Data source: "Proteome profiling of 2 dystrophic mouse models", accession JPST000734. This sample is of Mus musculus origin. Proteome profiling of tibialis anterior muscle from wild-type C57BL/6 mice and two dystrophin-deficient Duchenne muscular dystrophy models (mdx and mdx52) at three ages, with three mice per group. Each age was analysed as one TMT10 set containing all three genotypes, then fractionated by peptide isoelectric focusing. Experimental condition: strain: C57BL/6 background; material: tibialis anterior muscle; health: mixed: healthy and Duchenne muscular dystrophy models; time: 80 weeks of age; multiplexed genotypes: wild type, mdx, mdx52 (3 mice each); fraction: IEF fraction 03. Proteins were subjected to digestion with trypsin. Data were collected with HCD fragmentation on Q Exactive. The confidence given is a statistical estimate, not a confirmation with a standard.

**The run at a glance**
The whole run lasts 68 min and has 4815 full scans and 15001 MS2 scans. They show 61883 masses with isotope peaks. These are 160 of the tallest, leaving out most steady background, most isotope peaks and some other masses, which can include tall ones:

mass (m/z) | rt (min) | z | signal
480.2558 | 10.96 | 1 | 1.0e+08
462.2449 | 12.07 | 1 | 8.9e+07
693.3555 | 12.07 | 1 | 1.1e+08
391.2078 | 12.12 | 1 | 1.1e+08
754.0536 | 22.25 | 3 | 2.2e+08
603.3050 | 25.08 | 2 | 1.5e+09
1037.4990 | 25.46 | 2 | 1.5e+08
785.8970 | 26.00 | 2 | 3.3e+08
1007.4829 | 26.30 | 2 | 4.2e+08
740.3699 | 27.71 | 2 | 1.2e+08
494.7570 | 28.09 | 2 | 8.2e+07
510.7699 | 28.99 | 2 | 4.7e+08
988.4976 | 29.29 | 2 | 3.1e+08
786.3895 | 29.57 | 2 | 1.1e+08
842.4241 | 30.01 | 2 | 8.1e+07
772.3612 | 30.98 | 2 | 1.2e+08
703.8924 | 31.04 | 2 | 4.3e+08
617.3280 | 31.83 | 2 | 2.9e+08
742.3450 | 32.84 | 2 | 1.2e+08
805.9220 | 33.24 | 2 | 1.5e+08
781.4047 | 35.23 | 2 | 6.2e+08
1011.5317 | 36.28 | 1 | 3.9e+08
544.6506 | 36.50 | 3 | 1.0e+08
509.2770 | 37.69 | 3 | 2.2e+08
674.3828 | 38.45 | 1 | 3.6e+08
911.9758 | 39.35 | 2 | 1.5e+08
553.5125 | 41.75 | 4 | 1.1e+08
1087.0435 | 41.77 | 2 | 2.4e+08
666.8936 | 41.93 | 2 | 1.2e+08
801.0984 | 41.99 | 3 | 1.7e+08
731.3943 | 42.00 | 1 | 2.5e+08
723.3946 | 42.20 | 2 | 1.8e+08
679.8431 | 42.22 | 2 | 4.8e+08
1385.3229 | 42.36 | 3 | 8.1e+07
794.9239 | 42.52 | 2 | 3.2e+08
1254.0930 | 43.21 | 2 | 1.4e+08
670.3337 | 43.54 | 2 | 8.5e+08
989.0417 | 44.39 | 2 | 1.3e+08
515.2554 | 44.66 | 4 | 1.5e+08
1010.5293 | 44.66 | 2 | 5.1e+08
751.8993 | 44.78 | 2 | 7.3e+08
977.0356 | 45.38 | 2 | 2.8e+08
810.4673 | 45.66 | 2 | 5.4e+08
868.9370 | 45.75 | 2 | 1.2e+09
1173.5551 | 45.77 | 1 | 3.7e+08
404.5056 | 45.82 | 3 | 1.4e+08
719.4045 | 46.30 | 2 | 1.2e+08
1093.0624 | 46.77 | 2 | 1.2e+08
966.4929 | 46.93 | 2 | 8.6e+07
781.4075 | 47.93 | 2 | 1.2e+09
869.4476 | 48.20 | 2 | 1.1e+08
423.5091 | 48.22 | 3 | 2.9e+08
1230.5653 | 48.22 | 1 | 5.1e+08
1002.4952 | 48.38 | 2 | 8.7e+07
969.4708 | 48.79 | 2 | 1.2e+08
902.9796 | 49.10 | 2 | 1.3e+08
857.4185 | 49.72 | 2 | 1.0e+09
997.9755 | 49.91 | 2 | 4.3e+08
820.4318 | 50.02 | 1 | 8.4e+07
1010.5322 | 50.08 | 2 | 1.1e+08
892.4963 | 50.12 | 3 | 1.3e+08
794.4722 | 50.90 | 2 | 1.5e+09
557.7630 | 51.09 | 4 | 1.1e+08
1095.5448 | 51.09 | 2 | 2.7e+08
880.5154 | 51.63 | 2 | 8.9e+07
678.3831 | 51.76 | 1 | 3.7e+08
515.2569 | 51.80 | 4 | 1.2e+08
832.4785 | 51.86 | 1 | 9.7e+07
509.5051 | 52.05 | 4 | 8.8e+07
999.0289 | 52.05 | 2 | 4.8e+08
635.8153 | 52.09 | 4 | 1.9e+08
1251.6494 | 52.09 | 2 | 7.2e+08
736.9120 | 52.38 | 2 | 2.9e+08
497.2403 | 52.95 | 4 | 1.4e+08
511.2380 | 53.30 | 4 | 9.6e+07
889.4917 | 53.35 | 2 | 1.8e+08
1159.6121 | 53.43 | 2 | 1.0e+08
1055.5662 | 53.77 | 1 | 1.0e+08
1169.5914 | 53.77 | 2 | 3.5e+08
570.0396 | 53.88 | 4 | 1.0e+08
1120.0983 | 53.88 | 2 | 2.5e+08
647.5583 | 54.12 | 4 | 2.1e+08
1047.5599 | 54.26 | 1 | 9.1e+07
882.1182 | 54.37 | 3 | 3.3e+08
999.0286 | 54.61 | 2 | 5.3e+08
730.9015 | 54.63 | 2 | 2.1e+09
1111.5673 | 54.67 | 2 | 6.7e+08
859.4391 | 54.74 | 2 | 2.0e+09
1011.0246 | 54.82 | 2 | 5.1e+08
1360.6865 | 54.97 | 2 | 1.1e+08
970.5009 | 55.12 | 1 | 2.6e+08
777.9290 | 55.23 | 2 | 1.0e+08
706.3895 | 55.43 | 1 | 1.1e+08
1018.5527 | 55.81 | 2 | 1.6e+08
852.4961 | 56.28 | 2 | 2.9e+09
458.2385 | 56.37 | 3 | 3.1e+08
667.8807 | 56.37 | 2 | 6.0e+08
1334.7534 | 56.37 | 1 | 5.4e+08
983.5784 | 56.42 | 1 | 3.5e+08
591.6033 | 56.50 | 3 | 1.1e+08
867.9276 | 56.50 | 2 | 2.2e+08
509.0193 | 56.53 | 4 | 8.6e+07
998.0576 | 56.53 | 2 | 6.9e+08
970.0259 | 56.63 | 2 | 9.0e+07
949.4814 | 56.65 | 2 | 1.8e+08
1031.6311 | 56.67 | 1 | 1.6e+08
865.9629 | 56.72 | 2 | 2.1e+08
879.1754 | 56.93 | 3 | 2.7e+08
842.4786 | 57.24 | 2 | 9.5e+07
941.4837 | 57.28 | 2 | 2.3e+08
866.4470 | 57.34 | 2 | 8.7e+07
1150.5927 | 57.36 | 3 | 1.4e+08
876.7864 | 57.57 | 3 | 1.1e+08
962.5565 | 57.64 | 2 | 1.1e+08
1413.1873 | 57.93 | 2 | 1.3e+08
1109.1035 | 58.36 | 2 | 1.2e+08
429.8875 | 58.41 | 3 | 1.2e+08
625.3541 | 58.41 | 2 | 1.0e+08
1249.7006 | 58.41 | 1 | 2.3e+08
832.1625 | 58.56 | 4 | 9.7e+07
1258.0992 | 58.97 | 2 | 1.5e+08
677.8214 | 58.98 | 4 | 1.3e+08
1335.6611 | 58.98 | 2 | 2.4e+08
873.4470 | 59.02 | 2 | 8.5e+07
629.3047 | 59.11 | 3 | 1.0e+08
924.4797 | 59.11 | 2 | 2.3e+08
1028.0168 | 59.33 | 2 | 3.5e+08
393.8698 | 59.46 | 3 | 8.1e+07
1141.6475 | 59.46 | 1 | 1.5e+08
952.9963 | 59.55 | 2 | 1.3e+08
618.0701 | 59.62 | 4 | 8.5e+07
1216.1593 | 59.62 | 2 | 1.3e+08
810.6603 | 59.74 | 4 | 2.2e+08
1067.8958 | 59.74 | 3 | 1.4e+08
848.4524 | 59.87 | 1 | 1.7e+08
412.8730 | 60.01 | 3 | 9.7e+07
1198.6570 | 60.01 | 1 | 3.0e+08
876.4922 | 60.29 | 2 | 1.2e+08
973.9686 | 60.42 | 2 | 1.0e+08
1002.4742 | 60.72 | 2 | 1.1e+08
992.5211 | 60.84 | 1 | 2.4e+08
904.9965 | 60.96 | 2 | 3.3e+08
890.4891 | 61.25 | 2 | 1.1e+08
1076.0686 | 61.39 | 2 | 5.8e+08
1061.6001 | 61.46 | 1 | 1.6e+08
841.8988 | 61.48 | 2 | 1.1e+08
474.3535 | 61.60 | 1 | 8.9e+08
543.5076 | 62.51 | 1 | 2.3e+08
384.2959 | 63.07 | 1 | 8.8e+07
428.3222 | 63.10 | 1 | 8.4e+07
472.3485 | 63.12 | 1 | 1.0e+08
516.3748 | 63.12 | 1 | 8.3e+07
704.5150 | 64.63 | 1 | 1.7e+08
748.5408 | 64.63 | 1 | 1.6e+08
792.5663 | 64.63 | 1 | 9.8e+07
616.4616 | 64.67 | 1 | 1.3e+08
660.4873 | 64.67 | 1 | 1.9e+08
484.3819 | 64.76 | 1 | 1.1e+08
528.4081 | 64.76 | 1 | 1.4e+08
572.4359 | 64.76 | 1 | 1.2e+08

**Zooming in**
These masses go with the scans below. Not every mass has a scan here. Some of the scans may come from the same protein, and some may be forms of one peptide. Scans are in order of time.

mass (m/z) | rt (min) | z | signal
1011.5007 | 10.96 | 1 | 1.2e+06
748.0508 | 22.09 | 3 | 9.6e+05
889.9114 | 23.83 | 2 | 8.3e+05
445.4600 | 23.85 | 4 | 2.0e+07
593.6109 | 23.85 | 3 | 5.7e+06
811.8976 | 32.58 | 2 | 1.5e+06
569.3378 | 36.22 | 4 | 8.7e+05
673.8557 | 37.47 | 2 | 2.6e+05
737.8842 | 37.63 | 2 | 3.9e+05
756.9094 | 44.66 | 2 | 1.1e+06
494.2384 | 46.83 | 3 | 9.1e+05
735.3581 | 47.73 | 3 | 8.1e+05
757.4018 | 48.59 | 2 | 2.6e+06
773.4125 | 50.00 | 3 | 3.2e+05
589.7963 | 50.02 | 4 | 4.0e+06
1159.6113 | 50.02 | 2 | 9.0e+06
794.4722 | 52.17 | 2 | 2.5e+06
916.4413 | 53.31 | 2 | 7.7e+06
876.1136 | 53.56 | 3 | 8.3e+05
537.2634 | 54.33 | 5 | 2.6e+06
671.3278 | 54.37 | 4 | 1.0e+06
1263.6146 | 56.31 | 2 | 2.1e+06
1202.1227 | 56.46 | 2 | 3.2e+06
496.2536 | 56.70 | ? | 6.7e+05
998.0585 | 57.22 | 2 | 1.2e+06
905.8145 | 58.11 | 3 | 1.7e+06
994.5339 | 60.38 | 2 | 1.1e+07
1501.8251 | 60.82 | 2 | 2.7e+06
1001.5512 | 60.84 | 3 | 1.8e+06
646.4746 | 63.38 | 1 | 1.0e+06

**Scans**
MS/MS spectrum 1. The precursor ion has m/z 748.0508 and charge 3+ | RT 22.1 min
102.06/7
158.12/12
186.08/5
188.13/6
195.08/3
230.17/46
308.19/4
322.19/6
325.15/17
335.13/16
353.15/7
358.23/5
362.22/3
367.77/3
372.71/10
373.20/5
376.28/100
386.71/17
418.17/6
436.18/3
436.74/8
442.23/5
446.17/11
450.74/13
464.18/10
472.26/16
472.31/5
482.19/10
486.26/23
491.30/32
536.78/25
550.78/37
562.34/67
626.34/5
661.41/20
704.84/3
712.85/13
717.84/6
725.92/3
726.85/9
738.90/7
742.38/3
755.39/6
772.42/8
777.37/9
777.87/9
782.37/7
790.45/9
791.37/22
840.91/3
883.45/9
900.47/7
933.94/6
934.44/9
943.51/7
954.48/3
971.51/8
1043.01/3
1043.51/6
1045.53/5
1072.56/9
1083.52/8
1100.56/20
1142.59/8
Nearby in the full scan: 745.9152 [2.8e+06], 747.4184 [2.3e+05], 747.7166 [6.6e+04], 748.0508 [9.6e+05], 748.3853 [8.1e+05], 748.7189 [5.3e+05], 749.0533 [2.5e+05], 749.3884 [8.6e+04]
Fragment annotation: 376.28: y1 | 491.30: y2 | 562.34: y3 | 661.41: y4 | 790.45: y5 | 1045.53: y8 | 1142.59: y9 | 358.23: b1 | 322.19: b3 2+ | 772.42: b4 | 386.71: b4 2+ | 900.47: b5 | 450.74: b5 2+ | 971.51: b6 | 486.26: b6 2+ | 1100.56: b7 | 550.78: b7 2+ | 726.85: b11 2+ | 791.37: b12 2+ | 840.91: b13 2+ | 933.94: b15 2+ | 934.44: y15-NH3 2+ | 626.34: b3-NH3 | 755.39: b4-NH3 | 883.45: b5-NH3 | 442.23: b5-NH3 2+ | 954.48: b6-NH3 | 1083.52: b7-NH3 | 717.84: b11-H2O 2+ | 782.37: b12-H2O 2+ | 943.51: a6 | 1072.56: a7 | 742.38: parent-NH3 3+ | 195.08: PD(-18.01) internal | 353.15: PD(-18.01)GT internal | 482.19: PD(-18.01)GTE internal | 102.06: E immonium | 230.17: cleaved tag
Top hit: (+229.16)-QREEQAEPD(-18.01)GTEVADK(+229.16)
Certainty: moderate
Also possible: (+229.16)-QREEQAEPDGT(-18.01)EVADK(+229.16) (very weak)

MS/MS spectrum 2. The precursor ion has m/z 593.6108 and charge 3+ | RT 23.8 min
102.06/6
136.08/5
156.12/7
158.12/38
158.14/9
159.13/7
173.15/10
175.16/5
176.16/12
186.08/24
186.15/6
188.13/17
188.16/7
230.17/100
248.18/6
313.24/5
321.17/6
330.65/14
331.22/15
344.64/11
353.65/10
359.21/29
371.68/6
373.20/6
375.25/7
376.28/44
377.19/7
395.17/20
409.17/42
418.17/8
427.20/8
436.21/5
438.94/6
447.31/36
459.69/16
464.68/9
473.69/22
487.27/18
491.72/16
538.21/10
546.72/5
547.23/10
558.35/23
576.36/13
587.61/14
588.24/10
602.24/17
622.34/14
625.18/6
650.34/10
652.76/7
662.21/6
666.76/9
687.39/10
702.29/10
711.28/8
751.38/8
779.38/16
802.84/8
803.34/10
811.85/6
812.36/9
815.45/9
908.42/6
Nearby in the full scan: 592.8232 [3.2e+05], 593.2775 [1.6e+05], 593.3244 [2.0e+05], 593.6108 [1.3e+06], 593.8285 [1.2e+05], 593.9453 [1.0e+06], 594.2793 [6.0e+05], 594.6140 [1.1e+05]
Fragment annotation: 376.28: y1 | 447.31: y2 | 576.36: y3 | 436.21: y5 2+ | 359.21: b1 | 487.27: b2 | 650.34: b3 | 779.38: b4 | 908.42: b5 | 558.35: y3-H2O | 687.39: y4-NH3 | 427.20: y5-H2O 2+ | 491.72: y6-H2O 2+ | 331.22: a1 | 622.34: a3 | 751.38: a4 | 587.61: parent-H2O 3+ | 102.06: E immonium | 136.08: Y immonium | 230.17: cleaved tag
Top hit: (+229.16)-EQYEEEQEAK(+229.16) plus a calcium ion in place of two protons (+37.947 Da), site not determined
Certainty: strong
Also possible: none in contention

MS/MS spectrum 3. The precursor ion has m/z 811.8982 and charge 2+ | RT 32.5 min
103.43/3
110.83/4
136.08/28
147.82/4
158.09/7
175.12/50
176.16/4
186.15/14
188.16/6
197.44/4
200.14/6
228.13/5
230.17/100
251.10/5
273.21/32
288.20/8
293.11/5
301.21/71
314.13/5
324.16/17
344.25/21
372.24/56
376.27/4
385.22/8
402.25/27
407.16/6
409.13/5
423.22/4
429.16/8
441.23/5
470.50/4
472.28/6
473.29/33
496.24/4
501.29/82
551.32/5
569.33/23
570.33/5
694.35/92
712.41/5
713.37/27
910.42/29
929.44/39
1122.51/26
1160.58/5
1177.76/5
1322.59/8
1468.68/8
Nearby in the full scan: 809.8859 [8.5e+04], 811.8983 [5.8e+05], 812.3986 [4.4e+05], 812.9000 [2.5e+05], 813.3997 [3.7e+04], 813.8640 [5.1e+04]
Fragment annotation: 175.12: y1 | 288.20: y2 | 402.25: y3 | 694.35: y5 | 910.42: y7 | 1122.51: y9 | 1322.59: y11 | 301.21: b1 | 372.24: b2 | 501.29: b3 | 713.37: b5 | 929.44: b7 | 158.09: y1-NH3 | 385.22: y3-NH3 | 273.21: a1 | 344.25: a2 | 473.29: a3 | 200.14: NL-CO internal | 228.13: NL internal | 293.11: YE internal | 314.13: PDT internal | 407.16: YEN internal | 429.16: PDTD internal | 136.08: Y immonium | 230.17: cleaved tag
Top hit: (+229.16)-AAEPDTDYENLR
Certainty: very strong
Also possible: none in contention

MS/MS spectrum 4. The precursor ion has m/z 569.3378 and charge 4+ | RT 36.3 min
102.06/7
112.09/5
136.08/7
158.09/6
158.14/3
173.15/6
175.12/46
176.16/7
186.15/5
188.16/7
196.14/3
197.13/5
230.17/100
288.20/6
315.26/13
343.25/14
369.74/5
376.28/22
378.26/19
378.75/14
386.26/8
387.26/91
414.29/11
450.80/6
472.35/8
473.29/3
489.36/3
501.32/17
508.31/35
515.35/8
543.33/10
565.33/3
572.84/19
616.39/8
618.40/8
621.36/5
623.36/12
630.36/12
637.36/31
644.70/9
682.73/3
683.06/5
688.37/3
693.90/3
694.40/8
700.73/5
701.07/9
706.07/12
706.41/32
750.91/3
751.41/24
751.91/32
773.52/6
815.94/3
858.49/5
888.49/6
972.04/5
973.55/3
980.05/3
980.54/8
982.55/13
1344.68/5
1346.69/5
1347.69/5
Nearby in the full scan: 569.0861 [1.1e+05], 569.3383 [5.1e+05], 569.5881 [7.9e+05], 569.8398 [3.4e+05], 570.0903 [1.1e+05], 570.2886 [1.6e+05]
Fragment annotation: 175.12: y1 | 773.52: y4 | 387.26: y4 2+ | 501.32: y6 2+ | 630.36: y8 2+ | 644.70: y12 3+ | 343.25: b1 | 414.29: b2 | 543.33: b3 | 450.80: b4 2+ | 508.31: b5 2+ | 572.84: b6 2+ | 637.36: b7 2+ | 693.90: b8 2+ | 751.41: b9 2+ | 158.09: y1-NH3 | 378.75: y4-NH3 2+ | 621.36: y8-H2O 2+ | 315.26: a1 | 473.29: K(+229.16)D internal | 102.06: E immonium | 112.09: R-NH3 immonium | 230.17: cleaved tag | 751.91: b9 2+ isotope
Top hit: (+229.16)-IAEK(+229.16)DEEIDQLK(+229.16)R
Certainty: very strong
Also possible: none in contention

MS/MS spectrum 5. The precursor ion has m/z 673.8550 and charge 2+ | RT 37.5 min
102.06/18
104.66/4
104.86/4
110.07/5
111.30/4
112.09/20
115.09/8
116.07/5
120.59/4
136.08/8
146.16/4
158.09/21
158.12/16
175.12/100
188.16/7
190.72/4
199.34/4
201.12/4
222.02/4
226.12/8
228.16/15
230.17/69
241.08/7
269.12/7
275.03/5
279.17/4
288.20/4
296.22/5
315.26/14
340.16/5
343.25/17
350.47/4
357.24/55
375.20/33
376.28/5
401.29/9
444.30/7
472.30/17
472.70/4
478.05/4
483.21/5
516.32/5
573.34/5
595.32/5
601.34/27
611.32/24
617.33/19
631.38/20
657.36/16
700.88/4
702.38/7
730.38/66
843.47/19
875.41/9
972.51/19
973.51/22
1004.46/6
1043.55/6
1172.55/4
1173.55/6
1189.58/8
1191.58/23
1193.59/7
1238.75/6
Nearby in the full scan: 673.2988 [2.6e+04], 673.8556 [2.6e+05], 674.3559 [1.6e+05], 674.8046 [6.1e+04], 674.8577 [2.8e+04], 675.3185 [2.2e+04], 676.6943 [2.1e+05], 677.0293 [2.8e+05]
Fragment annotation: 175.12: y1 | 375.20: y3 | 617.33: y5 | 875.41: y7 | 1004.46: y8 | 343.25: b1 | 472.30: b2 | 601.34: b3 | 730.38: b4 | 843.47: b5 | 972.51: b6 | 1043.55: b7 | 158.09: y1-NH3 | 315.26: a1 | 444.30: a2 | 573.34: a3 | 702.38: a4 | 102.06: E immonium | 112.09: R-NH3 immonium | 230.17: cleaved tag | 973.51: b6 isotope
Top hit: (+229.16)-LEEELEAER
Certainty: weak
Also possible: (+229.16)-LEEEIEAER (weak)

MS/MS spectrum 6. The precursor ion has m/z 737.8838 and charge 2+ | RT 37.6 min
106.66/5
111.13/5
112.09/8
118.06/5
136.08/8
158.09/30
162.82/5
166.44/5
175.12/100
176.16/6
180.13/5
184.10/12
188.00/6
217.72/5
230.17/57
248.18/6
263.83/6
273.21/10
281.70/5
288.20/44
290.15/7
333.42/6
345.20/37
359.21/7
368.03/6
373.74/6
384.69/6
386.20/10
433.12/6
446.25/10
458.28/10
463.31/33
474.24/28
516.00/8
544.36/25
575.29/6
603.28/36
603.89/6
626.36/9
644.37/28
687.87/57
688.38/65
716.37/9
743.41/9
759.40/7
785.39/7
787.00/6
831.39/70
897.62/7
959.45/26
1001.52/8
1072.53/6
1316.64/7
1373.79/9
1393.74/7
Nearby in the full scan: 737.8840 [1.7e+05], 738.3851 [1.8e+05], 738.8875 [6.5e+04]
Fragment annotation: 175.12: y1 | 644.37: y4 | 759.40: y5 | 1001.52: y7 | 345.20: b1 | 474.24: b2 | 603.28: b3 | 716.37: b4 | 831.39: b5 | 959.45: b6 | 1072.53: b7 | 158.09: y1-NH3 | 386.20: y2-NH3 | 626.36: y4-H2O | 446.25: a2 | 575.29: a3 | 688.38: a4 | 112.09: R-NH3 immonium | 230.17: cleaved tag
Top hit: (+229.16)-DEEIDQLK(+100.02)R
Certainty: strong
Also possible: none in contention

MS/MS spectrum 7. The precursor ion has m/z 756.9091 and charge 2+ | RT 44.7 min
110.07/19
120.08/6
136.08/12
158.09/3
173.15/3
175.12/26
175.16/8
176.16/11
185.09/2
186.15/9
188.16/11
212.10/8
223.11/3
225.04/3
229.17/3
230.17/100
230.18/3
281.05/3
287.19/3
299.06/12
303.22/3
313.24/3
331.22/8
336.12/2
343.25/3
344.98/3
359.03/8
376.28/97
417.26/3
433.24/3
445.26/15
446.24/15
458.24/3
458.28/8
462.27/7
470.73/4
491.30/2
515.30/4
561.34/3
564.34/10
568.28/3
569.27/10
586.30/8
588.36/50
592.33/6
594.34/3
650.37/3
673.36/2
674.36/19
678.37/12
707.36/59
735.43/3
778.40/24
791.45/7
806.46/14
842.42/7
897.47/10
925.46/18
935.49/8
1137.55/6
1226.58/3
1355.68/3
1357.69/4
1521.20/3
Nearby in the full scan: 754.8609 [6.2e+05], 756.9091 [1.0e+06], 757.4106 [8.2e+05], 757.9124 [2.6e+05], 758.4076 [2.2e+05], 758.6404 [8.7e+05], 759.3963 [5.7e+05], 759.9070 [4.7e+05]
Fragment annotation: 376.28: y1 | 491.30: y2 | 588.36: y3 | 735.43: y4 | 806.46: y5 | 331.22: b1 | 445.26: b2 | 592.33: b3 | 707.36: b4 | 778.40: b5 | 925.46: b6 | 1137.55: b8 | 303.22: a1 | 417.26: a2 | 564.34: a3 | 897.47: a6 | 120.08: F immonium | 230.17: cleaved tag
Top hit: (+229.16)-TNFDAFPDK(+229.16)
Certainty: very strong
Also possible: none in contention

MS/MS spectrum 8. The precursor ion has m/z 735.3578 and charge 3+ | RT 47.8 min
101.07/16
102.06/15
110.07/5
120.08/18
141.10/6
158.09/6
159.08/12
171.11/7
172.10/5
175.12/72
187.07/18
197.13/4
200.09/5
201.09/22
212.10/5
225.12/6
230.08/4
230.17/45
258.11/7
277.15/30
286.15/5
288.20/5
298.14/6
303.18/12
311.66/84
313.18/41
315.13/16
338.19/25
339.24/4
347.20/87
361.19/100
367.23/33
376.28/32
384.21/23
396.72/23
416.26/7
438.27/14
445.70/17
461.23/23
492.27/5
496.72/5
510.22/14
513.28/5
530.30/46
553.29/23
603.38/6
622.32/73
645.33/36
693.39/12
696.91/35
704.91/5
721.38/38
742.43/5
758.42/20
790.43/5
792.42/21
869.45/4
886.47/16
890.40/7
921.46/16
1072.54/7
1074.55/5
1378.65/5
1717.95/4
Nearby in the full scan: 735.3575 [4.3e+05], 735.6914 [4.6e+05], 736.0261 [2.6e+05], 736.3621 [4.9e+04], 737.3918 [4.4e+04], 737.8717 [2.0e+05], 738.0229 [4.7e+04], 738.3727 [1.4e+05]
Fragment annotation: 175.12: y1 | 303.18: y2 | 416.26: y3 | 530.30: y4 | 645.33: y5 | 758.42: y6 | 886.47: y7 | 1072.54: y9 | 367.23: b1 | 438.27: b2 | 553.29: b3 | 277.15: b3 2+ | 890.40: b6 | 445.70: b6 2+ | 510.22: b7 2+ | 158.09: y1-NH3 | 286.15: y2-NH3 | 513.28: y4-NH3 | 869.45: y7-NH3 | 622.32: b4-H3PO4 | 311.66: b4-H3PO4 2+ | 721.38: b5-H3PO4 | 361.19: b5-H3PO4 2+ | 792.42: b6-H3PO4 | 396.72: b6-H3PO4 2+ | 921.46: b7-H3PO4 | 461.23: b7-H3PO4 2+ | 339.24: a1 | 159.08: AD-CO internal | 171.11: VA internal | 187.07: AD internal | 201.09: AE internal | 230.08: DN internal | 258.11: EQ internal | 315.13: GEQ internal | 101.07: Q immonium | 102.06: E immonium | 110.07: H immonium | 230.17: cleaved tag
Top hit: (+229.16)-HADS(+79.97)VAELGEQIDNLQR
Certainty: very strong
Also possible: none in contention

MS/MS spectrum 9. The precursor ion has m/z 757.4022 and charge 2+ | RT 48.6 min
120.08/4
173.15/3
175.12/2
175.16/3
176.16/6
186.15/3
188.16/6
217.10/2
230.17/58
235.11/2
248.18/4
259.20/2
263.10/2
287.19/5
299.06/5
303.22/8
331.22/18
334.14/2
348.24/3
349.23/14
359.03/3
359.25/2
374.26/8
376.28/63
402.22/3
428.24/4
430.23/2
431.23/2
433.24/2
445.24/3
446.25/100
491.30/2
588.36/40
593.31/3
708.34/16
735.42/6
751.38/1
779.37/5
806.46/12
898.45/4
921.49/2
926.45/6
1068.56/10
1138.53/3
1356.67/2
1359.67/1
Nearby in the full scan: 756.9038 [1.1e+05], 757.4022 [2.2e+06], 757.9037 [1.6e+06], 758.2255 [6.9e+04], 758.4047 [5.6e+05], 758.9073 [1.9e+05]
Compared with scan 7, this peptide measures about 0.99 Da heavier. Shared peaks include scan 7's b1, y1, y2, y3, y4 and y5. Moved by the same mass: that scan's b2 to 446.25, b3 to 593.31, b4 to 708.34, b5 to 779.37, b6 to 926.45.
Fragment annotation: 376.28: y1 | 491.30: y2 | 588.36: y3 | 735.42: y4 | 806.46: y5 | 921.49: y6 | 1068.56: y7 | 331.22: b1 | 446.25: b2 | 593.31: b3 | 708.34: b4 | 779.37: b5 | 926.45: b6 | 1138.53: b8 | 359.25: y1-NH3 | 428.24: b2-H2O | 303.22: a1 | 751.38: a5 | 898.45: a6 | 235.11: N(+0.98)F-CO internal | 263.10: N(+0.98)F internal | 334.14: FDA internal | 120.08: F immonium | 230.17: cleaved tag
Top hit: (+229.16)-TN(+0.98)FDAFPDK(+229.16)
Certainty: very strong
Also possible: none in contention

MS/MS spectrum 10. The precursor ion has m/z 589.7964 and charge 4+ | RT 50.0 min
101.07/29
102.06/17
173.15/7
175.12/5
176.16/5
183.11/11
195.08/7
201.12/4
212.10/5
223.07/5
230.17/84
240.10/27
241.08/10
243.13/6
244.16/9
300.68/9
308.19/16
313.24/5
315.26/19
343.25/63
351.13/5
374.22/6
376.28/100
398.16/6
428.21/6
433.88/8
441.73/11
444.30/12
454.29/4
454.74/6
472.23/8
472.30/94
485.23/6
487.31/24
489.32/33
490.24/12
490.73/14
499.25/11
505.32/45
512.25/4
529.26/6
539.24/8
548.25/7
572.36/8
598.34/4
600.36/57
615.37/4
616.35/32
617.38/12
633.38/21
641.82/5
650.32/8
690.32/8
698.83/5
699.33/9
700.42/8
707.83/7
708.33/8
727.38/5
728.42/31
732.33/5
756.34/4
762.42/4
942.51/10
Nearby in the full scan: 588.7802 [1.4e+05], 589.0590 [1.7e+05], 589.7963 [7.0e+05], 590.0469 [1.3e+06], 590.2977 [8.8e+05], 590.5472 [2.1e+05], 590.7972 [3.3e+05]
Fragment annotation: 376.28: y1 | 505.32: y2 | 633.38: y3 | 529.26: y7 2+ | 650.32: y9 2+ | 707.83: y10 2+ | 343.25: b1 | 472.30: b2 | 600.36: b3 | 728.42: b4 | 942.51: b6 | 487.31: y2-H2O | 244.16: y2-H2O 2+ | 615.37: y3-H2O | 616.35: y3-NH3 | 308.19: y3-H2O 2+ | 698.83: y10-H2O 2+ | 699.33: y10-NH3 2+ | 756.34: y11-H2O 2+ | 454.29: b2-H2O | 315.26: a1 | 444.30: a2 | 572.36: a3 | 700.42: a4 | 183.11: SL-H2O internal | 201.12: SL internal | 243.13: LE internal | 101.07: Q immonium | 102.06: E immonium | 230.17: cleaved tag | 708.33: y10 2+ isotope
Top hit: (+229.16)-LEQQVDDLEGSLEQEK(+229.16) with a calcium ion in place of two protons (+37.947 Da); the site is not settled
Certainty: strong
Also possible: none in contention

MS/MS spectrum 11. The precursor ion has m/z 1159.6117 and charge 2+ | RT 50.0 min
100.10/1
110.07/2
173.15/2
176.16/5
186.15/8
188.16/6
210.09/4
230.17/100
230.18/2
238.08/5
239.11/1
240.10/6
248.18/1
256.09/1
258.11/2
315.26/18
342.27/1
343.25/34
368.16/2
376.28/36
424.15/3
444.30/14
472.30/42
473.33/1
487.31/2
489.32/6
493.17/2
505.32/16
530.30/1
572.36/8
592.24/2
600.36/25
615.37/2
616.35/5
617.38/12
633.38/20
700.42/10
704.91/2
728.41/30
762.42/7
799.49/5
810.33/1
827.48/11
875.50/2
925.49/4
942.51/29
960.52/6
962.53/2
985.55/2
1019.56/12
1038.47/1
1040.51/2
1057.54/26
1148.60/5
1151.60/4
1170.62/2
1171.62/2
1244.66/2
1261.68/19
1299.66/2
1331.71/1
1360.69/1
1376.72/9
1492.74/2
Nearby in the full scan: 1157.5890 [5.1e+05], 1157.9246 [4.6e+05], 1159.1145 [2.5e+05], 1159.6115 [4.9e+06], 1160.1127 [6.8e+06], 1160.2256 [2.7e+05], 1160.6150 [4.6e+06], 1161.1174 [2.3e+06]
Against scan 10, the neutral mass is about 37.95 Da lighter. The peaks in common include scan 10's b1, b2, b3, b4, b6, y1, y2 and y3.
Fragment annotation: 376.28: y1 | 505.32: y2 | 633.38: y3 | 762.42: y4 | 875.50: y5 | 962.53: y6 | 1019.56: y7 | 1148.60: y8 | 1261.68: y9 | 1376.72: y10 | 343.25: b1 | 472.30: b2 | 600.36: b3 | 728.41: b4 | 827.48: b5 | 942.51: b6 | 1057.54: b7 | 1170.62: b8 | 1299.66: b9 | 487.31: y2-H2O | 615.37: y3-H2O | 616.35: y3-NH3 | 1244.66: y9-NH3 | 925.49: b6-NH3 | 1040.51: b7-NH3 | 315.26: a1 | 444.30: a2 | 572.36: a3 | 700.42: a4 | 799.49: a5 | 240.10: EQ-H2O internal | 258.11: EQ internal | 230.17: cleaved tag | 1171.62: b8 isotope
Top hit: (+229.16)-LEQQVDDLEGSLEQEK(+229.16)
Certainty: very strong
Also possible: none in contention

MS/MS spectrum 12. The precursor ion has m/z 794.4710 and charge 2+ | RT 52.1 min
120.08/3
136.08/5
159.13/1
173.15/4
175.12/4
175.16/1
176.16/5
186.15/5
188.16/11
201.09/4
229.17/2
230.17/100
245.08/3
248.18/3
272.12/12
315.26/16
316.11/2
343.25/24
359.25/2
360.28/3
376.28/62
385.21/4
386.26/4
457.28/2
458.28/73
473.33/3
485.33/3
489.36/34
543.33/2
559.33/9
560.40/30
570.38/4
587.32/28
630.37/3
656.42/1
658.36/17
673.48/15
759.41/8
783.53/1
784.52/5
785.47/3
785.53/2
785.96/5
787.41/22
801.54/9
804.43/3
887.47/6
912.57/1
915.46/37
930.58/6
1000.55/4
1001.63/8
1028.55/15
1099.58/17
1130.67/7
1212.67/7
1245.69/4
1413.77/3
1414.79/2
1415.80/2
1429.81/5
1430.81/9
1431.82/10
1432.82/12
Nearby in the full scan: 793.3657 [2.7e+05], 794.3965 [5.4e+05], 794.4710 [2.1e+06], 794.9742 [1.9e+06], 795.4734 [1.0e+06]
Fragment annotation: 376.28: y1 | 489.36: y2 | 560.40: y3 | 673.48: y4 | 801.54: y5 | 930.58: y6 | 1001.63: y7 | 1130.67: y8 | 1245.69: y9 | 343.25: b1 | 458.28: b2 | 587.32: b3 | 658.36: b4 | 787.41: b5 | 915.46: b6 | 1028.55: b7 | 1099.58: b8 | 1212.67: b9 | 359.25: y1-NH3 | 784.52: y5-NH3 | 912.57: y6-H2O | 457.28: y6-NH3 2+ | 315.26: a1 | 559.33: a3 | 630.37: a4 | 759.41: a5 | 887.47: a6 | 1000.55: a7 | 785.47: parent-H2O 2+ | 785.96: parent-NH3 2+ | 201.09: EA internal | 245.08: DE internal | 316.11: DEA internal | 230.17: cleaved tag
Top hit: (+229.16)-LDEAEQLALK(+229.16)
Certainty: weak
Also possible: (+229.16)-LDEAEQIALK(+229.16) (weak)

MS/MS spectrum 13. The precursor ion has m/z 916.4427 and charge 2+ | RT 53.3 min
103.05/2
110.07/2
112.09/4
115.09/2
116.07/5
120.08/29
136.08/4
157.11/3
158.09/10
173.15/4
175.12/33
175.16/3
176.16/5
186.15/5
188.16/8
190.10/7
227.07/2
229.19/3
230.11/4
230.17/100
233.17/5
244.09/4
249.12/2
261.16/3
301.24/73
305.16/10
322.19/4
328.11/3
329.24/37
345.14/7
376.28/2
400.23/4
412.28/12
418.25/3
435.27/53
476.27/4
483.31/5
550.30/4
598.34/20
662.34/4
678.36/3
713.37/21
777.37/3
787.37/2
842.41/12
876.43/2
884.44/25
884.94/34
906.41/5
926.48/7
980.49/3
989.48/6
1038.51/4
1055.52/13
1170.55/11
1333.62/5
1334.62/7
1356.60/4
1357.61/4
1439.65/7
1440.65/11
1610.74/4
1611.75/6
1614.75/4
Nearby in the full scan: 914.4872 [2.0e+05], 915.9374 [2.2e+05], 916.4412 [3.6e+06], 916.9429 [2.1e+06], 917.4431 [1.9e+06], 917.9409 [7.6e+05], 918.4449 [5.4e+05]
Fragment annotation: 175.12: y1 | 322.19: y2 | 435.27: y3 | 550.30: y4 | 678.36: y5 | 926.48: y7 | 1055.52: y8 | 1170.55: y9 | 1356.60: y11 | 329.24: b1 | 476.27: b2 | 662.34: b4 | 777.37: b5 | 906.41: b6 | 157.11: y1-H2O | 158.09: y1-NH3 | 305.16: y2-NH3 | 418.25: y3-NH3 | 1439.65: y12-CH4SO | 412.28: b2-CH4SO | 483.31: b3-CH4SO | 598.34: b4-CH4SO | 713.37: b5-CH4SO | 842.41: b6-CH4SO | 989.48: b7-CH4SO | 1333.62: b10-CH4SO | 301.24: a1 | 884.44: parent-CH4SO 2+ | 230.11: TQ internal | 233.17: LF-CO internal | 244.09: QD internal | 249.12: FT internal | 261.16: LF internal | 345.14: TQD internal | 112.09: R-NH3 immonium | 120.08: F immonium | 230.17: cleaved tag | 884.94: parent-CH4SO 2+ isotope | 1334.62: b10-CH4SO isotope | 1357.61: y11 isotope | 1440.65: y12-CH4SO isotope
Top hit: (+229.16)-VM(+15.99)ADDEFTQDLFR
Certainty: very strong
Also possible: none in contention

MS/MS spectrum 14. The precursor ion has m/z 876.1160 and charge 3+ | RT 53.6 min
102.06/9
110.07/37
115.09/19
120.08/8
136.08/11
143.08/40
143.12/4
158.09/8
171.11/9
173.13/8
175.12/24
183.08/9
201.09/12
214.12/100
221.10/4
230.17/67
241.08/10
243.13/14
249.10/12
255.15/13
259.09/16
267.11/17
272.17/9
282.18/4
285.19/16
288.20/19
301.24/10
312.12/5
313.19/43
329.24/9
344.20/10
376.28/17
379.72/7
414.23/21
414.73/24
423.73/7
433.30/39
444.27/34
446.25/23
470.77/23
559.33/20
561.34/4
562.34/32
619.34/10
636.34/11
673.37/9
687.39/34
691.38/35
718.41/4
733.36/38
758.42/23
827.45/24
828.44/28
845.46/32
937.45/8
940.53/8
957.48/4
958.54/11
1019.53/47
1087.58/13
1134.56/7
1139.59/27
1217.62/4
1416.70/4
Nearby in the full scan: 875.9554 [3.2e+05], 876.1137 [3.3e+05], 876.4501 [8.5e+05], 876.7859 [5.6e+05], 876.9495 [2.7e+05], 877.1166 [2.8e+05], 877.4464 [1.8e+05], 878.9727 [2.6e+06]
Fragment annotation: 376.28: y1 | 433.30: y2 | 562.34: y3 | 691.38: y4 | 828.44: y5 | 414.73: y5 2+ | 957.48: y6 | 1139.59: y8 | 446.25: b2 | 559.33: b3 | 687.39: b4 | 758.42: b5 | 845.46: b6 | 958.54: b7 | 1087.58: b8 | 1416.70: b11 | 673.37: y4-H2O | 827.45: b6-H2O | 940.53: b7-H2O | 313.19: LQA internal | 102.06: E immonium | 110.07: H immonium | 230.17: cleaved tag
Top hit: (+229.16)-SELQASLEEAEAS(-18.01)LEHEEGK(+229.16)
Certainty: strong
Also possible: none in contention

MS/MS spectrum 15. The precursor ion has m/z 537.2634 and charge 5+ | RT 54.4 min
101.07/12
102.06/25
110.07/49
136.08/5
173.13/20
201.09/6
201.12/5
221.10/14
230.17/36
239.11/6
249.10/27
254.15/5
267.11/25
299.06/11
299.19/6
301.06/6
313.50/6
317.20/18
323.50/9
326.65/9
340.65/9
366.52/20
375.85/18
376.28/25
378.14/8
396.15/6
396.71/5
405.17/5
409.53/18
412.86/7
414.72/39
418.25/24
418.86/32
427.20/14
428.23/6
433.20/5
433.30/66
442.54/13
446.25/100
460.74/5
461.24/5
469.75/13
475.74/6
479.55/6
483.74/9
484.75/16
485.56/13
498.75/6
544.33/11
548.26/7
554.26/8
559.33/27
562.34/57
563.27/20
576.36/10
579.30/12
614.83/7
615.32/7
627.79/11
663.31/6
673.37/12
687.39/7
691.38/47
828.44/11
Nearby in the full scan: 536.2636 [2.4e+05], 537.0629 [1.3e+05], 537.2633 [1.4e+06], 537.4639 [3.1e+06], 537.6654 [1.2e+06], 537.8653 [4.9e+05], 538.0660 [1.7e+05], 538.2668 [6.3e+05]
Compared with scan 14, this peptide measures about 55.95 Da heavier. Shared peaks include scan 14's b3, b4, y1, y2, y3, y4, y5 and y5 2+.
Fragment annotation: 376.28: y1 | 433.30: y2 | 562.34: y3 | 691.38: y4 | 828.44: y5 | 414.72: y5 2+ | 579.30: y8 2+ | 614.83: y9 2+ | 317.20: b1 | 446.25: b2 | 559.33: b3 | 687.39: b4 | 544.33: y3-H2O | 673.37: y4-H2O | 428.23: b2-H2O | 418.25: a2 | 173.13: SL-CO internal | 201.09: EA internal | 201.12: SL internal | 239.11: EH-CO internal | 249.10: EH-H2O internal | 267.11: EH internal | 378.14: EHE-H2O internal | 396.15: EHE internal | 101.07: Q immonium | 102.06: E immonium | 110.07: H immonium | 230.17: cleaved tag | 615.32: y9 2+ isotope
Top hit: (+229.16)-SELQASLEEAEASLEHEEGK(+229.16) + a calcium ion in place of two protons (+37.947 Da) (site open)
Certainty: strong
Also possible: none in contention

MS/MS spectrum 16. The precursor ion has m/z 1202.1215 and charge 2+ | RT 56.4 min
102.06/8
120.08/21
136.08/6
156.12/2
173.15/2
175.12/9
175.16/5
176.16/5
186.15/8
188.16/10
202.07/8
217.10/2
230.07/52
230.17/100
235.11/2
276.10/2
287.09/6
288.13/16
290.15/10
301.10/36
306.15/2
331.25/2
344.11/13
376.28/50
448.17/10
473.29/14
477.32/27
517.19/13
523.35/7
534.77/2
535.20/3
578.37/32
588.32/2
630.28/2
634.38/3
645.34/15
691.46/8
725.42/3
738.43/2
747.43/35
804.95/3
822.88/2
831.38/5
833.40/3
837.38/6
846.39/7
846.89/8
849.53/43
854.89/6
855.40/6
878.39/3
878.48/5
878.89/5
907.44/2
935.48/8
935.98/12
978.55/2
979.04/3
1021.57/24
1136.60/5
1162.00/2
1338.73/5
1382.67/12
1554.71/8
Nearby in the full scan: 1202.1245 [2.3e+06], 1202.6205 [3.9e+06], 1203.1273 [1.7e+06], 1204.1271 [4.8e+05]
Fragment annotation: 376.28: y1 | 477.32: y2 | 578.37: y3 | 691.46: y4 | 849.53: y6 | 1021.57: y8 | 1136.60: y9 | 1382.67: b9 | 1554.71: b11 | 288.13: AFS-H2O internal | 306.15: AFS internal | 102.06: E immonium | 120.08: F immonium | 230.17: cleaved tag
Top hit: (+229.16)-EAFSLFDK(+100.02)DGDGTITTK(+229.16)
Certainty: very weak
Also possible: none in contention

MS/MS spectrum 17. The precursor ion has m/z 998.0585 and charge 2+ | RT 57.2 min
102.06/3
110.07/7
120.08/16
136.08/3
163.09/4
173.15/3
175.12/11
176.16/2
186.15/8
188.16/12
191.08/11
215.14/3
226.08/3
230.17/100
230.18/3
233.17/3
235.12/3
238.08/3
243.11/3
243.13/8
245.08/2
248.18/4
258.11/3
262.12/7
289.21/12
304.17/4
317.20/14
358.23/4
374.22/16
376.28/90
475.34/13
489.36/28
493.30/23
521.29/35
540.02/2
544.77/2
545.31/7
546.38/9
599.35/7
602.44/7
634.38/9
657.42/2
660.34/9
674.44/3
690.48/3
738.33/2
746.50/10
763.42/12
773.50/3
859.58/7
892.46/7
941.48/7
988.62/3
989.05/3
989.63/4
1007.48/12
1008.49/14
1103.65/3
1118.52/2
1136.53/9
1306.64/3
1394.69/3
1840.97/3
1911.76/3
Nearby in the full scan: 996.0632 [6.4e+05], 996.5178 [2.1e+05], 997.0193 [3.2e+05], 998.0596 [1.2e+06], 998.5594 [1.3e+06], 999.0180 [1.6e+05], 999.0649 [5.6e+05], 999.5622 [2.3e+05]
Fragment annotation: 376.28: y1 | 489.36: y2 | 602.44: y3 | 746.50: y5 | 859.58: y6 | 988.62: y7 | 1103.65: y8 | 317.20: b1 | 374.22: b2 | 521.29: b3 | 634.38: b4 | 763.42: b5 | 892.46: b6 | 1007.48: b7 | 1136.53: b8 | 1306.64: b10 | 1118.52: b8-H2O | 289.21: a1 | 493.30: a3 | 989.05: parent-H2O 2+ | 215.14: IE-CO internal | 243.13: IE internal | 245.08: ED internal | 102.06: E immonium | 120.08: F immonium | 230.17: cleaved tag | 989.63: y7 isotope | 1008.49: b7 isotope
Top hit: (+229.16)-SGFIEEDELGSILK(+229.16)
Certainty: very strong
Also possible: none in contention

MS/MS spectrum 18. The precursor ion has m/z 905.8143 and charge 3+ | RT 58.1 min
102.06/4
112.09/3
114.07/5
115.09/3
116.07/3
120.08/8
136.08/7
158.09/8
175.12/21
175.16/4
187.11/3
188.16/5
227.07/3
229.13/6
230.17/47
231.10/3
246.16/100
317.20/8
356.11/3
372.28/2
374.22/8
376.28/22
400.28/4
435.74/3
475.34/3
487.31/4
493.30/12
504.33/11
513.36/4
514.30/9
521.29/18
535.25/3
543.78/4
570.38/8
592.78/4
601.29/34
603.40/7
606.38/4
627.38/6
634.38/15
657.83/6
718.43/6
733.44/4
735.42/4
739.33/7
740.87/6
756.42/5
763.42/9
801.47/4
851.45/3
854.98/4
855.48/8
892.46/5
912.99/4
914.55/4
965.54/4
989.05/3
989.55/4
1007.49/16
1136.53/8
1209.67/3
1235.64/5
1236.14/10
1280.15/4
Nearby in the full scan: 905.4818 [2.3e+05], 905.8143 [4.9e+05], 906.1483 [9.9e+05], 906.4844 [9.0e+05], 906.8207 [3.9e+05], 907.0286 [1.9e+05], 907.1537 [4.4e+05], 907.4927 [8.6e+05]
Relative to scan 17, the neutral mass is about 720.32 Da heavier. The peaks in common include that scan's b1, b2, b3, b4, b5, b6, b7 and b8. Shifted by that mass: scan 17's y2 to 1209.67 (y9 here).
Fragment annotation: 175.12: y1 | 246.16: y2 | 535.25: y5 | 739.33: y7 | 1209.67: y9 | 854.98: y14 2+ | 317.20: b1 | 374.22: b2 | 521.29: b3 | 634.38: b4 | 763.42: b5 | 892.46: b6 | 1007.49: b7 | 1136.53: b8 | 989.05: b14 2+ | 1235.64: b19 2+ | 158.09: y1-NH3 | 229.13: y2-NH3 | 493.30: a3 | 606.38: a4 | 735.42: a5 | 102.06: E immonium | 112.09: R-NH3 immonium | 120.08: F immonium | 230.17: cleaved tag | 855.48: y14 2+ isotope | 989.55: b14 2+ isotope | 1236.14: b19 2+ isotope
Top hit: (+229.16)-SGFIEEDELGSILK(+229.16)GFSSDAR
Certainty: very strong
Also possible: none in contention

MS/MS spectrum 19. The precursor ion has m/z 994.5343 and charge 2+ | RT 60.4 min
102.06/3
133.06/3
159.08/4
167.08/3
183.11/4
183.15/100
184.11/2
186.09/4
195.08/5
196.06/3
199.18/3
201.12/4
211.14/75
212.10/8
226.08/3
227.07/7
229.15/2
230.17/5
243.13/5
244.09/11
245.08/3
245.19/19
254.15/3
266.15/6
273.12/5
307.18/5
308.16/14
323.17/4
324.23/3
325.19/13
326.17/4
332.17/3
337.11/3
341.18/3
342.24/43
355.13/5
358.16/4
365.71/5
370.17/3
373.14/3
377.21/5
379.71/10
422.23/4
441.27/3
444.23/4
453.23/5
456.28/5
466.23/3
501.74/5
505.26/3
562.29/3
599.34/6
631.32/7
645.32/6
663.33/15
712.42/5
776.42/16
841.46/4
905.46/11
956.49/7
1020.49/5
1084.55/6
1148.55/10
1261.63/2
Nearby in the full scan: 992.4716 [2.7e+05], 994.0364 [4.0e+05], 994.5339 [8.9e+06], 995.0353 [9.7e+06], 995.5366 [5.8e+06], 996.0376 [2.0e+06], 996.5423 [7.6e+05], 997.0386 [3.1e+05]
Fragment annotation: 245.19: y2 | 342.24: y3 | 456.28: y4 | 377.21: b1 | 505.26: b2 | 562.29: b3 | 663.33: b4 | 776.42: b5 | 905.46: b6 | 1020.49: b7 | 1148.55: b8 | 1261.63: b9 | 324.23: y3-H2O | 441.27: b2-CH4SO | 599.34: b4-CH4SO | 645.32: b4-H2O | 712.42: b5-CH4SO | 841.46: b6-CH4SO | 956.49: b7-CH4SO | 1084.55: b8-CH4SO | 273.12: SAN internal | 325.19: NPL internal | 355.13: EDQ-H2O internal | 358.16: LED internal | 370.17: SANP internal | 373.14: EDQ internal | 102.06: E immonium | 230.17: cleaved tag
Top hit: (+229.16)-M(+15.99)QGTLEDQIISANPLL
Certainty: very strong
Also possible: none in contention

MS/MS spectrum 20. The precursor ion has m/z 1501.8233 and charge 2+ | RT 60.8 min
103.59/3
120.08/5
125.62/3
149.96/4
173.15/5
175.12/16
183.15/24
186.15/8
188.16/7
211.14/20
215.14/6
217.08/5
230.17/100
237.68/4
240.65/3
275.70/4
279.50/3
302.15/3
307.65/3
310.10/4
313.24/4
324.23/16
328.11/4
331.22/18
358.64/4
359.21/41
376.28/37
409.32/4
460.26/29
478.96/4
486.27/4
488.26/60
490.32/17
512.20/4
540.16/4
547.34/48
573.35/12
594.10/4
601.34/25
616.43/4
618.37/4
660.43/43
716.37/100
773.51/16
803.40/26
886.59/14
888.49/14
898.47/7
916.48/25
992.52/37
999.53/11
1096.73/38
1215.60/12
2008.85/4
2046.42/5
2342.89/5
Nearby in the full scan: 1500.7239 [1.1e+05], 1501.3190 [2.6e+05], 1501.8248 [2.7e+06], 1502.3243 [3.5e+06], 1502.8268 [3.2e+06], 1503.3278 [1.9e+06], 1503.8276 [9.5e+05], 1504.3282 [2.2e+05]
Fragment annotation: 376.28: y1 | 490.32: y2 | 547.34: y3 | 660.43: y4 | 773.51: y5 | 886.59: y6 | 1096.73: y8 | 359.21: b1 | 488.26: b2 | 601.34: b3 | 716.37: b4 | 803.40: b5 | 916.48: b6 | 898.47: b6-H2O | 999.53: b7-CH4SO | 1215.60: b9-CH4SO | 331.22: a1 | 460.26: a2 | 573.35: a3 | 888.49: a6 | 183.15: PI-CO internal | 211.14: PI internal | 215.14: TI internal | 217.08: TD internal | 324.23: PIL internal | 230.17: cleaved tag
Top hit: (+229.16)-EELDSLM(+15.99)TDETIANVPILILGNK(+229.16)
Certainty: very strong
Also possible: none in contention

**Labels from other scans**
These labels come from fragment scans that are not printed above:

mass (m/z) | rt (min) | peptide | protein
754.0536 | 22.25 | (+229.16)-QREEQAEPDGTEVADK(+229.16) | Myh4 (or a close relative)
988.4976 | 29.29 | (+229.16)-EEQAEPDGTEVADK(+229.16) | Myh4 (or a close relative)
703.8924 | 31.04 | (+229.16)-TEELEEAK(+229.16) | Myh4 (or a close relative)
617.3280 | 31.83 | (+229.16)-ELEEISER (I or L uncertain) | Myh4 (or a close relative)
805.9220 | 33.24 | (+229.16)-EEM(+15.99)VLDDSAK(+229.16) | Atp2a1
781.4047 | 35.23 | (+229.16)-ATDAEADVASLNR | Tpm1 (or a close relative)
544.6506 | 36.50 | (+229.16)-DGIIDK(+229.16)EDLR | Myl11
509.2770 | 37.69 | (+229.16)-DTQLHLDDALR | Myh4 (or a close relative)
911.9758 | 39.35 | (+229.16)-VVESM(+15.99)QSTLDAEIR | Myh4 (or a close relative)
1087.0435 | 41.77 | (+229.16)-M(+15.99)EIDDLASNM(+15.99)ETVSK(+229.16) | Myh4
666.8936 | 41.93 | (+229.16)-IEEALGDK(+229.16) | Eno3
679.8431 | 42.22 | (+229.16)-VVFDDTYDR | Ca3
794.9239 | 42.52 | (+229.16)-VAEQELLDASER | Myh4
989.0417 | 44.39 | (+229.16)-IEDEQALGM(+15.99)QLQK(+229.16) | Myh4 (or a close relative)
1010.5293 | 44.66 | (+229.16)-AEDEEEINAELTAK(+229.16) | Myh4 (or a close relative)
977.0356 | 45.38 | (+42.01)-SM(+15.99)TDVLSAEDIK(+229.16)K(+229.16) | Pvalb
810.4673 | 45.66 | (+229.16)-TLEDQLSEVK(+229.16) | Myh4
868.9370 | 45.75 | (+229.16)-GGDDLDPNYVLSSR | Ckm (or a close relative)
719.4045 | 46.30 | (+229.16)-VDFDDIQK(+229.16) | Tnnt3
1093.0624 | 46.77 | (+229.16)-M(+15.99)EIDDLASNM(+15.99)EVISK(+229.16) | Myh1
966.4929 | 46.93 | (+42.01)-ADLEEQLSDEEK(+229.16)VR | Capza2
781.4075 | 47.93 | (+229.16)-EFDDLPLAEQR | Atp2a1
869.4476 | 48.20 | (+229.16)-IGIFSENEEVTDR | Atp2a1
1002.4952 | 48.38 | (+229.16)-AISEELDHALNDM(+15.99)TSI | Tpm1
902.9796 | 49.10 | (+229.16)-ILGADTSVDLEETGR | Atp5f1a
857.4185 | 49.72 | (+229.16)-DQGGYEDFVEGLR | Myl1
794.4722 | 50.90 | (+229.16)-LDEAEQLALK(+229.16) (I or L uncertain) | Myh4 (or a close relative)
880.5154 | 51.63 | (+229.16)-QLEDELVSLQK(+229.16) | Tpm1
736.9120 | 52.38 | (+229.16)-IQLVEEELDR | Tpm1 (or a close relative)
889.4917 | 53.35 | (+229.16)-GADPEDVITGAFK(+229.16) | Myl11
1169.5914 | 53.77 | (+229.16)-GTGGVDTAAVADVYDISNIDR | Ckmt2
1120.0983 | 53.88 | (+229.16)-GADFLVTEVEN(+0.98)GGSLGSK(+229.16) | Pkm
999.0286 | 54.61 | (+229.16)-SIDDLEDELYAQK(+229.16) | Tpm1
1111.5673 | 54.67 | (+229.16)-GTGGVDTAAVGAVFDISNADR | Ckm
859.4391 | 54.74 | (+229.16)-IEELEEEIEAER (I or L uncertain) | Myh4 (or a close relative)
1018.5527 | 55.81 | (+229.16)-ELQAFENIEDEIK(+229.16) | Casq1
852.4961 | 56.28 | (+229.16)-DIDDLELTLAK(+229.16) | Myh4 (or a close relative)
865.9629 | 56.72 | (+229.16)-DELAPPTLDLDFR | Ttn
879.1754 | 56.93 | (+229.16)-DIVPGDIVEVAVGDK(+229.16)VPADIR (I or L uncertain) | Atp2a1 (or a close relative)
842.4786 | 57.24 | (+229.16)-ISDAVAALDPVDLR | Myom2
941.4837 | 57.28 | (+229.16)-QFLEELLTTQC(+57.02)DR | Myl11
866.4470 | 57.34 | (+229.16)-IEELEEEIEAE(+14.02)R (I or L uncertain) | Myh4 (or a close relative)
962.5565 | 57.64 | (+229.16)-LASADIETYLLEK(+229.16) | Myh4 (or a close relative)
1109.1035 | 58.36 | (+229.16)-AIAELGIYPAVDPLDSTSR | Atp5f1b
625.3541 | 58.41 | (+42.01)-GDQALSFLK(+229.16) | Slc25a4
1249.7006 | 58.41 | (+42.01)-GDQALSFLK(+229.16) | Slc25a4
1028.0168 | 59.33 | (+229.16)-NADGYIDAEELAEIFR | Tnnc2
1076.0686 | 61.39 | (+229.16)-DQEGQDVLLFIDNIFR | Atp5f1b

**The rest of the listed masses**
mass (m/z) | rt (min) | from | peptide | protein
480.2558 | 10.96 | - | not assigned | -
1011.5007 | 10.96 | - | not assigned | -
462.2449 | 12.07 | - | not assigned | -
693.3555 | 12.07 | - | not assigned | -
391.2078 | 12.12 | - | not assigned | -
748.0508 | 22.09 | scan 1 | (+229.16)-QREEQAEPD(-18.01)GTEVADK(+229.16) (site uncertain) | Myh4 (or a close relative)
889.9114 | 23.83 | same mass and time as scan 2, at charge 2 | (+229.16)-EQYEEEQEAK(+229.16) + a calcium ion in place of two protons (+37.947 Da) (site open) | Myh4 (or a close relative)
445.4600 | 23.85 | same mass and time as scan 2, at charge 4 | (+229.16)-EQYEEEQEAK(+229.16) with a calcium ion in place of two protons (+37.947 Da); the site is not settled | Myh4 (or a close relative)
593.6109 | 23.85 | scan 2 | (+229.16)-EQYEEEQEAK(+229.16) with a calcium ion in place of two protons (+37.947 Da); the site is not settled | Myh4 (or a close relative)
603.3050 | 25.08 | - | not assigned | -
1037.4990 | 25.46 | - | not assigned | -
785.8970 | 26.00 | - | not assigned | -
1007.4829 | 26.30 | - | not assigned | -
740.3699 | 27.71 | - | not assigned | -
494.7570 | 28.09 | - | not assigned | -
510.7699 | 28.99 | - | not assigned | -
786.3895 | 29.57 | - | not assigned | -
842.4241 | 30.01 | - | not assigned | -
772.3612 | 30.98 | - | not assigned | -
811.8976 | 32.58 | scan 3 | (+229.16)-AAEPDTDYENLR | Ryr1
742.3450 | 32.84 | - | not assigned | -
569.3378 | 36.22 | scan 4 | (+229.16)-IAEK(+229.16)DEEIDQLK(+229.16)R | Myh4 (or a close relative)
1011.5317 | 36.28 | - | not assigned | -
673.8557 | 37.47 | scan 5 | (+229.16)-LEEELEAER (I or L uncertain) | Myh4 (or a close relative)
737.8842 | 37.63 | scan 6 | (+229.16)-DEEIDQLK(+100.02)R | Myh4 (or a close relative)
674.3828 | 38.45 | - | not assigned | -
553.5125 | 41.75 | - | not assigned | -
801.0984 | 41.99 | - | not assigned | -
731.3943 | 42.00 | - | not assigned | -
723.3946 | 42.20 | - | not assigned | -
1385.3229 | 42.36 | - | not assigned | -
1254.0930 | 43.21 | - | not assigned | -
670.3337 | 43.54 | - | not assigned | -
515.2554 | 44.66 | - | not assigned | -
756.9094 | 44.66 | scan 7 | (+229.16)-TNFDAFPDK(+229.16) | Pygm
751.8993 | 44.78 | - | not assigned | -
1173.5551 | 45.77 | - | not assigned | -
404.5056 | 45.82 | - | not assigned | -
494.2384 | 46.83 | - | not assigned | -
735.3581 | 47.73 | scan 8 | (+229.16)-HADS(+79.97)VAELGEQIDNLQR | Myh4 (or a close relative)
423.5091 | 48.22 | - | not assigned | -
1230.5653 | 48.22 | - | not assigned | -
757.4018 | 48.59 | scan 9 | (+229.16)-TN(+0.98)FDAFPDK(+229.16) | Pygm
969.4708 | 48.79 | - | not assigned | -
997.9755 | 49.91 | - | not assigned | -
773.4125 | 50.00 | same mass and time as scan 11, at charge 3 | (+229.16)-LEQQVDDLEGSLEQEK(+229.16) | Myh4 (or a close relative)
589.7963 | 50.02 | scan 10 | (+229.16)-LEQQVDDLEGSLEQEK(+229.16), carrying a calcium ion in place of two protons (+37.947 Da) at an undetermined site | Myh4 (or a close relative)
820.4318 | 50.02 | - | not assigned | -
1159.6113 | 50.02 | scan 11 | (+229.16)-LEQQVDDLEGSLEQEK(+229.16) | Myh4 (or a close relative)
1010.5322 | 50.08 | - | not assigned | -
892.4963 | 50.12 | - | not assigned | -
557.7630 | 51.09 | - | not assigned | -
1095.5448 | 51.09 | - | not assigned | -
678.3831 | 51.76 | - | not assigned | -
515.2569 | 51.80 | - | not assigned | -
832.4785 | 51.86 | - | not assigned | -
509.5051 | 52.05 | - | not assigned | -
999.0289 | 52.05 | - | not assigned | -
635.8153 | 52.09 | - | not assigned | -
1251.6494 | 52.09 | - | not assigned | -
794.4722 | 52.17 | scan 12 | (+229.16)-LDEAEQLALK(+229.16) (I or L uncertain) | Myh4 (or a close relative)
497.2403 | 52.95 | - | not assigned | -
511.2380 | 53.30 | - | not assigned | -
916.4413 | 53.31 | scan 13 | (+229.16)-VM(+15.99)ADDEFTQDLFR | Ryr1
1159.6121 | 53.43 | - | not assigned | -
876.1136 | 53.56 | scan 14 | (+229.16)-SELQASLEEAEAS(-18.01)LEHEEGK(+229.16) | Myh4
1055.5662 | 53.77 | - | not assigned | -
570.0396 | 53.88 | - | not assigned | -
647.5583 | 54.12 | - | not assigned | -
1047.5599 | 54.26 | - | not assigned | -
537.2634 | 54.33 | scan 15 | (+229.16)-SELQASLEEAEASLEHEEGK(+229.16), carrying a calcium ion in place of two protons (+37.947 Da) at an undetermined site | Myh4
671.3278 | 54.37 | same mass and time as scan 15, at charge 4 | (+229.16)-SELQASLEEAEASLEHEEGK(+229.16) with a calcium ion in place of two protons (+37.947 Da) (unlocalised) | Myh4
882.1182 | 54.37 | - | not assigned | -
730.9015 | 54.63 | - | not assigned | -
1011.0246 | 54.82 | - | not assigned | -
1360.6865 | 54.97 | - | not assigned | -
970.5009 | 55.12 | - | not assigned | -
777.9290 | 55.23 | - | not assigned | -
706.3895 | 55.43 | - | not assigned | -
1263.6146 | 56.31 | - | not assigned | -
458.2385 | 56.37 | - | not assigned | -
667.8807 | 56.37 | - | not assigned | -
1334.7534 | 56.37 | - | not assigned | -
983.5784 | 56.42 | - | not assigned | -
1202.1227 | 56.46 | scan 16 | (+229.16)-EAFSLFDK(+100.02)DGDGTITTK(+229.16) (only a guess) | Calm1, if the peptide is right
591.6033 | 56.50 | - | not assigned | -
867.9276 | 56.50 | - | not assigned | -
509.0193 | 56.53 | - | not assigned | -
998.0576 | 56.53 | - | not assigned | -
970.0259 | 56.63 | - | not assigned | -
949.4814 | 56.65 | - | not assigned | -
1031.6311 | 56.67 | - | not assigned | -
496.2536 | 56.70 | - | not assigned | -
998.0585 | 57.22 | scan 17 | (+229.16)-SGFIEEDELGSILK(+229.16) | Pvalb
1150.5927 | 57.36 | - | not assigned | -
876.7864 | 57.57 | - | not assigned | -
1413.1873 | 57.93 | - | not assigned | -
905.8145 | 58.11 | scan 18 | (+229.16)-SGFIEEDELGSILK(+229.16)GFSSDAR | Pvalb
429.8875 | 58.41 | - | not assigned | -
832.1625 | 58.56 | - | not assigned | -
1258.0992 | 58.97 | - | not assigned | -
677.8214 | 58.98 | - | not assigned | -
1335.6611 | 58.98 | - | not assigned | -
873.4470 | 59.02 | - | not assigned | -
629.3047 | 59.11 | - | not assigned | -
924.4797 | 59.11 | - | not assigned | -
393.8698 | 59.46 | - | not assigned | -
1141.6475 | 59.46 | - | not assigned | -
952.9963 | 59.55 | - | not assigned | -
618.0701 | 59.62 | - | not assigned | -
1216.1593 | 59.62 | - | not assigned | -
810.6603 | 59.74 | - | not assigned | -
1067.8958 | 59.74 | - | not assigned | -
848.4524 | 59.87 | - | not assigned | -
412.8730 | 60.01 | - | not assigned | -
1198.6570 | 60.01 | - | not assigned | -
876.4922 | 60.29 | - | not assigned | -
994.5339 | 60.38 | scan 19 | (+229.16)-M(+15.99)QGTLEDQIISANPLL | Myh4 (or a close relative)
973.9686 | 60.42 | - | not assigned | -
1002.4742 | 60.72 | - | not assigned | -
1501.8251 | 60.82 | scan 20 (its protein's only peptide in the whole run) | (+229.16)-EELDSLM(+15.99)TDETIANVPILILGNK(+229.16) | Sar1b (rests on one peptide)
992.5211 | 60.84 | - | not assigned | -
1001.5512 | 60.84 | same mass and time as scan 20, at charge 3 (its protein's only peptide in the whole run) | (+229.16)-EELDSLM(+15.99)TDETIANVPILILGNK(+229.16) | Sar1b (rests on one peptide)
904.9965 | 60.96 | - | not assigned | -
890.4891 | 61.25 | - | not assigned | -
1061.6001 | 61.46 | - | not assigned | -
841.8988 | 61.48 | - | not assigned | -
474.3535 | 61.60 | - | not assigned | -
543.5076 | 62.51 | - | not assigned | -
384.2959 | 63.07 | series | likely a PEG-type polymer or detergent, in a series 44.026 Da apart in neutral mass | -
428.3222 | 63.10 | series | likely a PEG-type polymer or detergent, in a series 44.026 Da apart in neutral mass | -
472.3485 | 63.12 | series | likely a PEG-type polymer or detergent, in a series 44.026 Da apart in neutral mass | -
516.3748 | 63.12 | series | likely a PEG-type polymer or detergent, in a series 44.026 Da apart in neutral mass | -
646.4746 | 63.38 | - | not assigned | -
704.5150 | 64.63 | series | likely a PEG-type polymer or detergent, in a series 44.026 Da apart in neutral mass | -
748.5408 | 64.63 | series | likely a PEG-type polymer or detergent, in a series 44.026 Da apart in neutral mass | -
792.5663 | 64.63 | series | likely a PEG-type polymer or detergent, in a series 44.026 Da apart in neutral mass | -
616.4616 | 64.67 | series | likely a PEG-type polymer or detergent, in a series 44.026 Da apart in neutral mass | -
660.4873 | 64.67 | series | likely a PEG-type polymer or detergent, in a series 44.026 Da apart in neutral mass | -
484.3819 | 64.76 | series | likely a PEG-type polymer or detergent, in a series 44.026 Da apart in neutral mass | -
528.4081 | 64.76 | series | likely a PEG-type polymer or detergent, in a series 44.026 Da apart in neutral mass | -
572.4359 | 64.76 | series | likely a PEG-type polymer or detergent, in a series 44.026 Da apart in neutral mass | -

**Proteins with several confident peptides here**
- Scans 1, 2, 4, 5, 6, 8, 10, 11, 12, 14, 15 and 19: 10 peptides of Myosin-4 (Myh4, Q5SX39). These scans cover residues 215-230, 371-386, 1031-1046, 1122-1130, 1200-1216, 1349-1358, 1542-1561, 1580-1592 and 1801-1810 of its 1939 residues. 9 of the peptides could also come from a close relative.
- Scans 3 and 13: 2 peptides of Ryanodine receptor 1 (Ryr1, E9PZQ0). These scans cover residues 1326-1337 and 3877-3889 of its 5035 residues.
- Scans 17 and 18: 2 peptides of Parvalbumin alpha (Pvalb, P32848). These scans cover residues 56-76 of its 110 residues.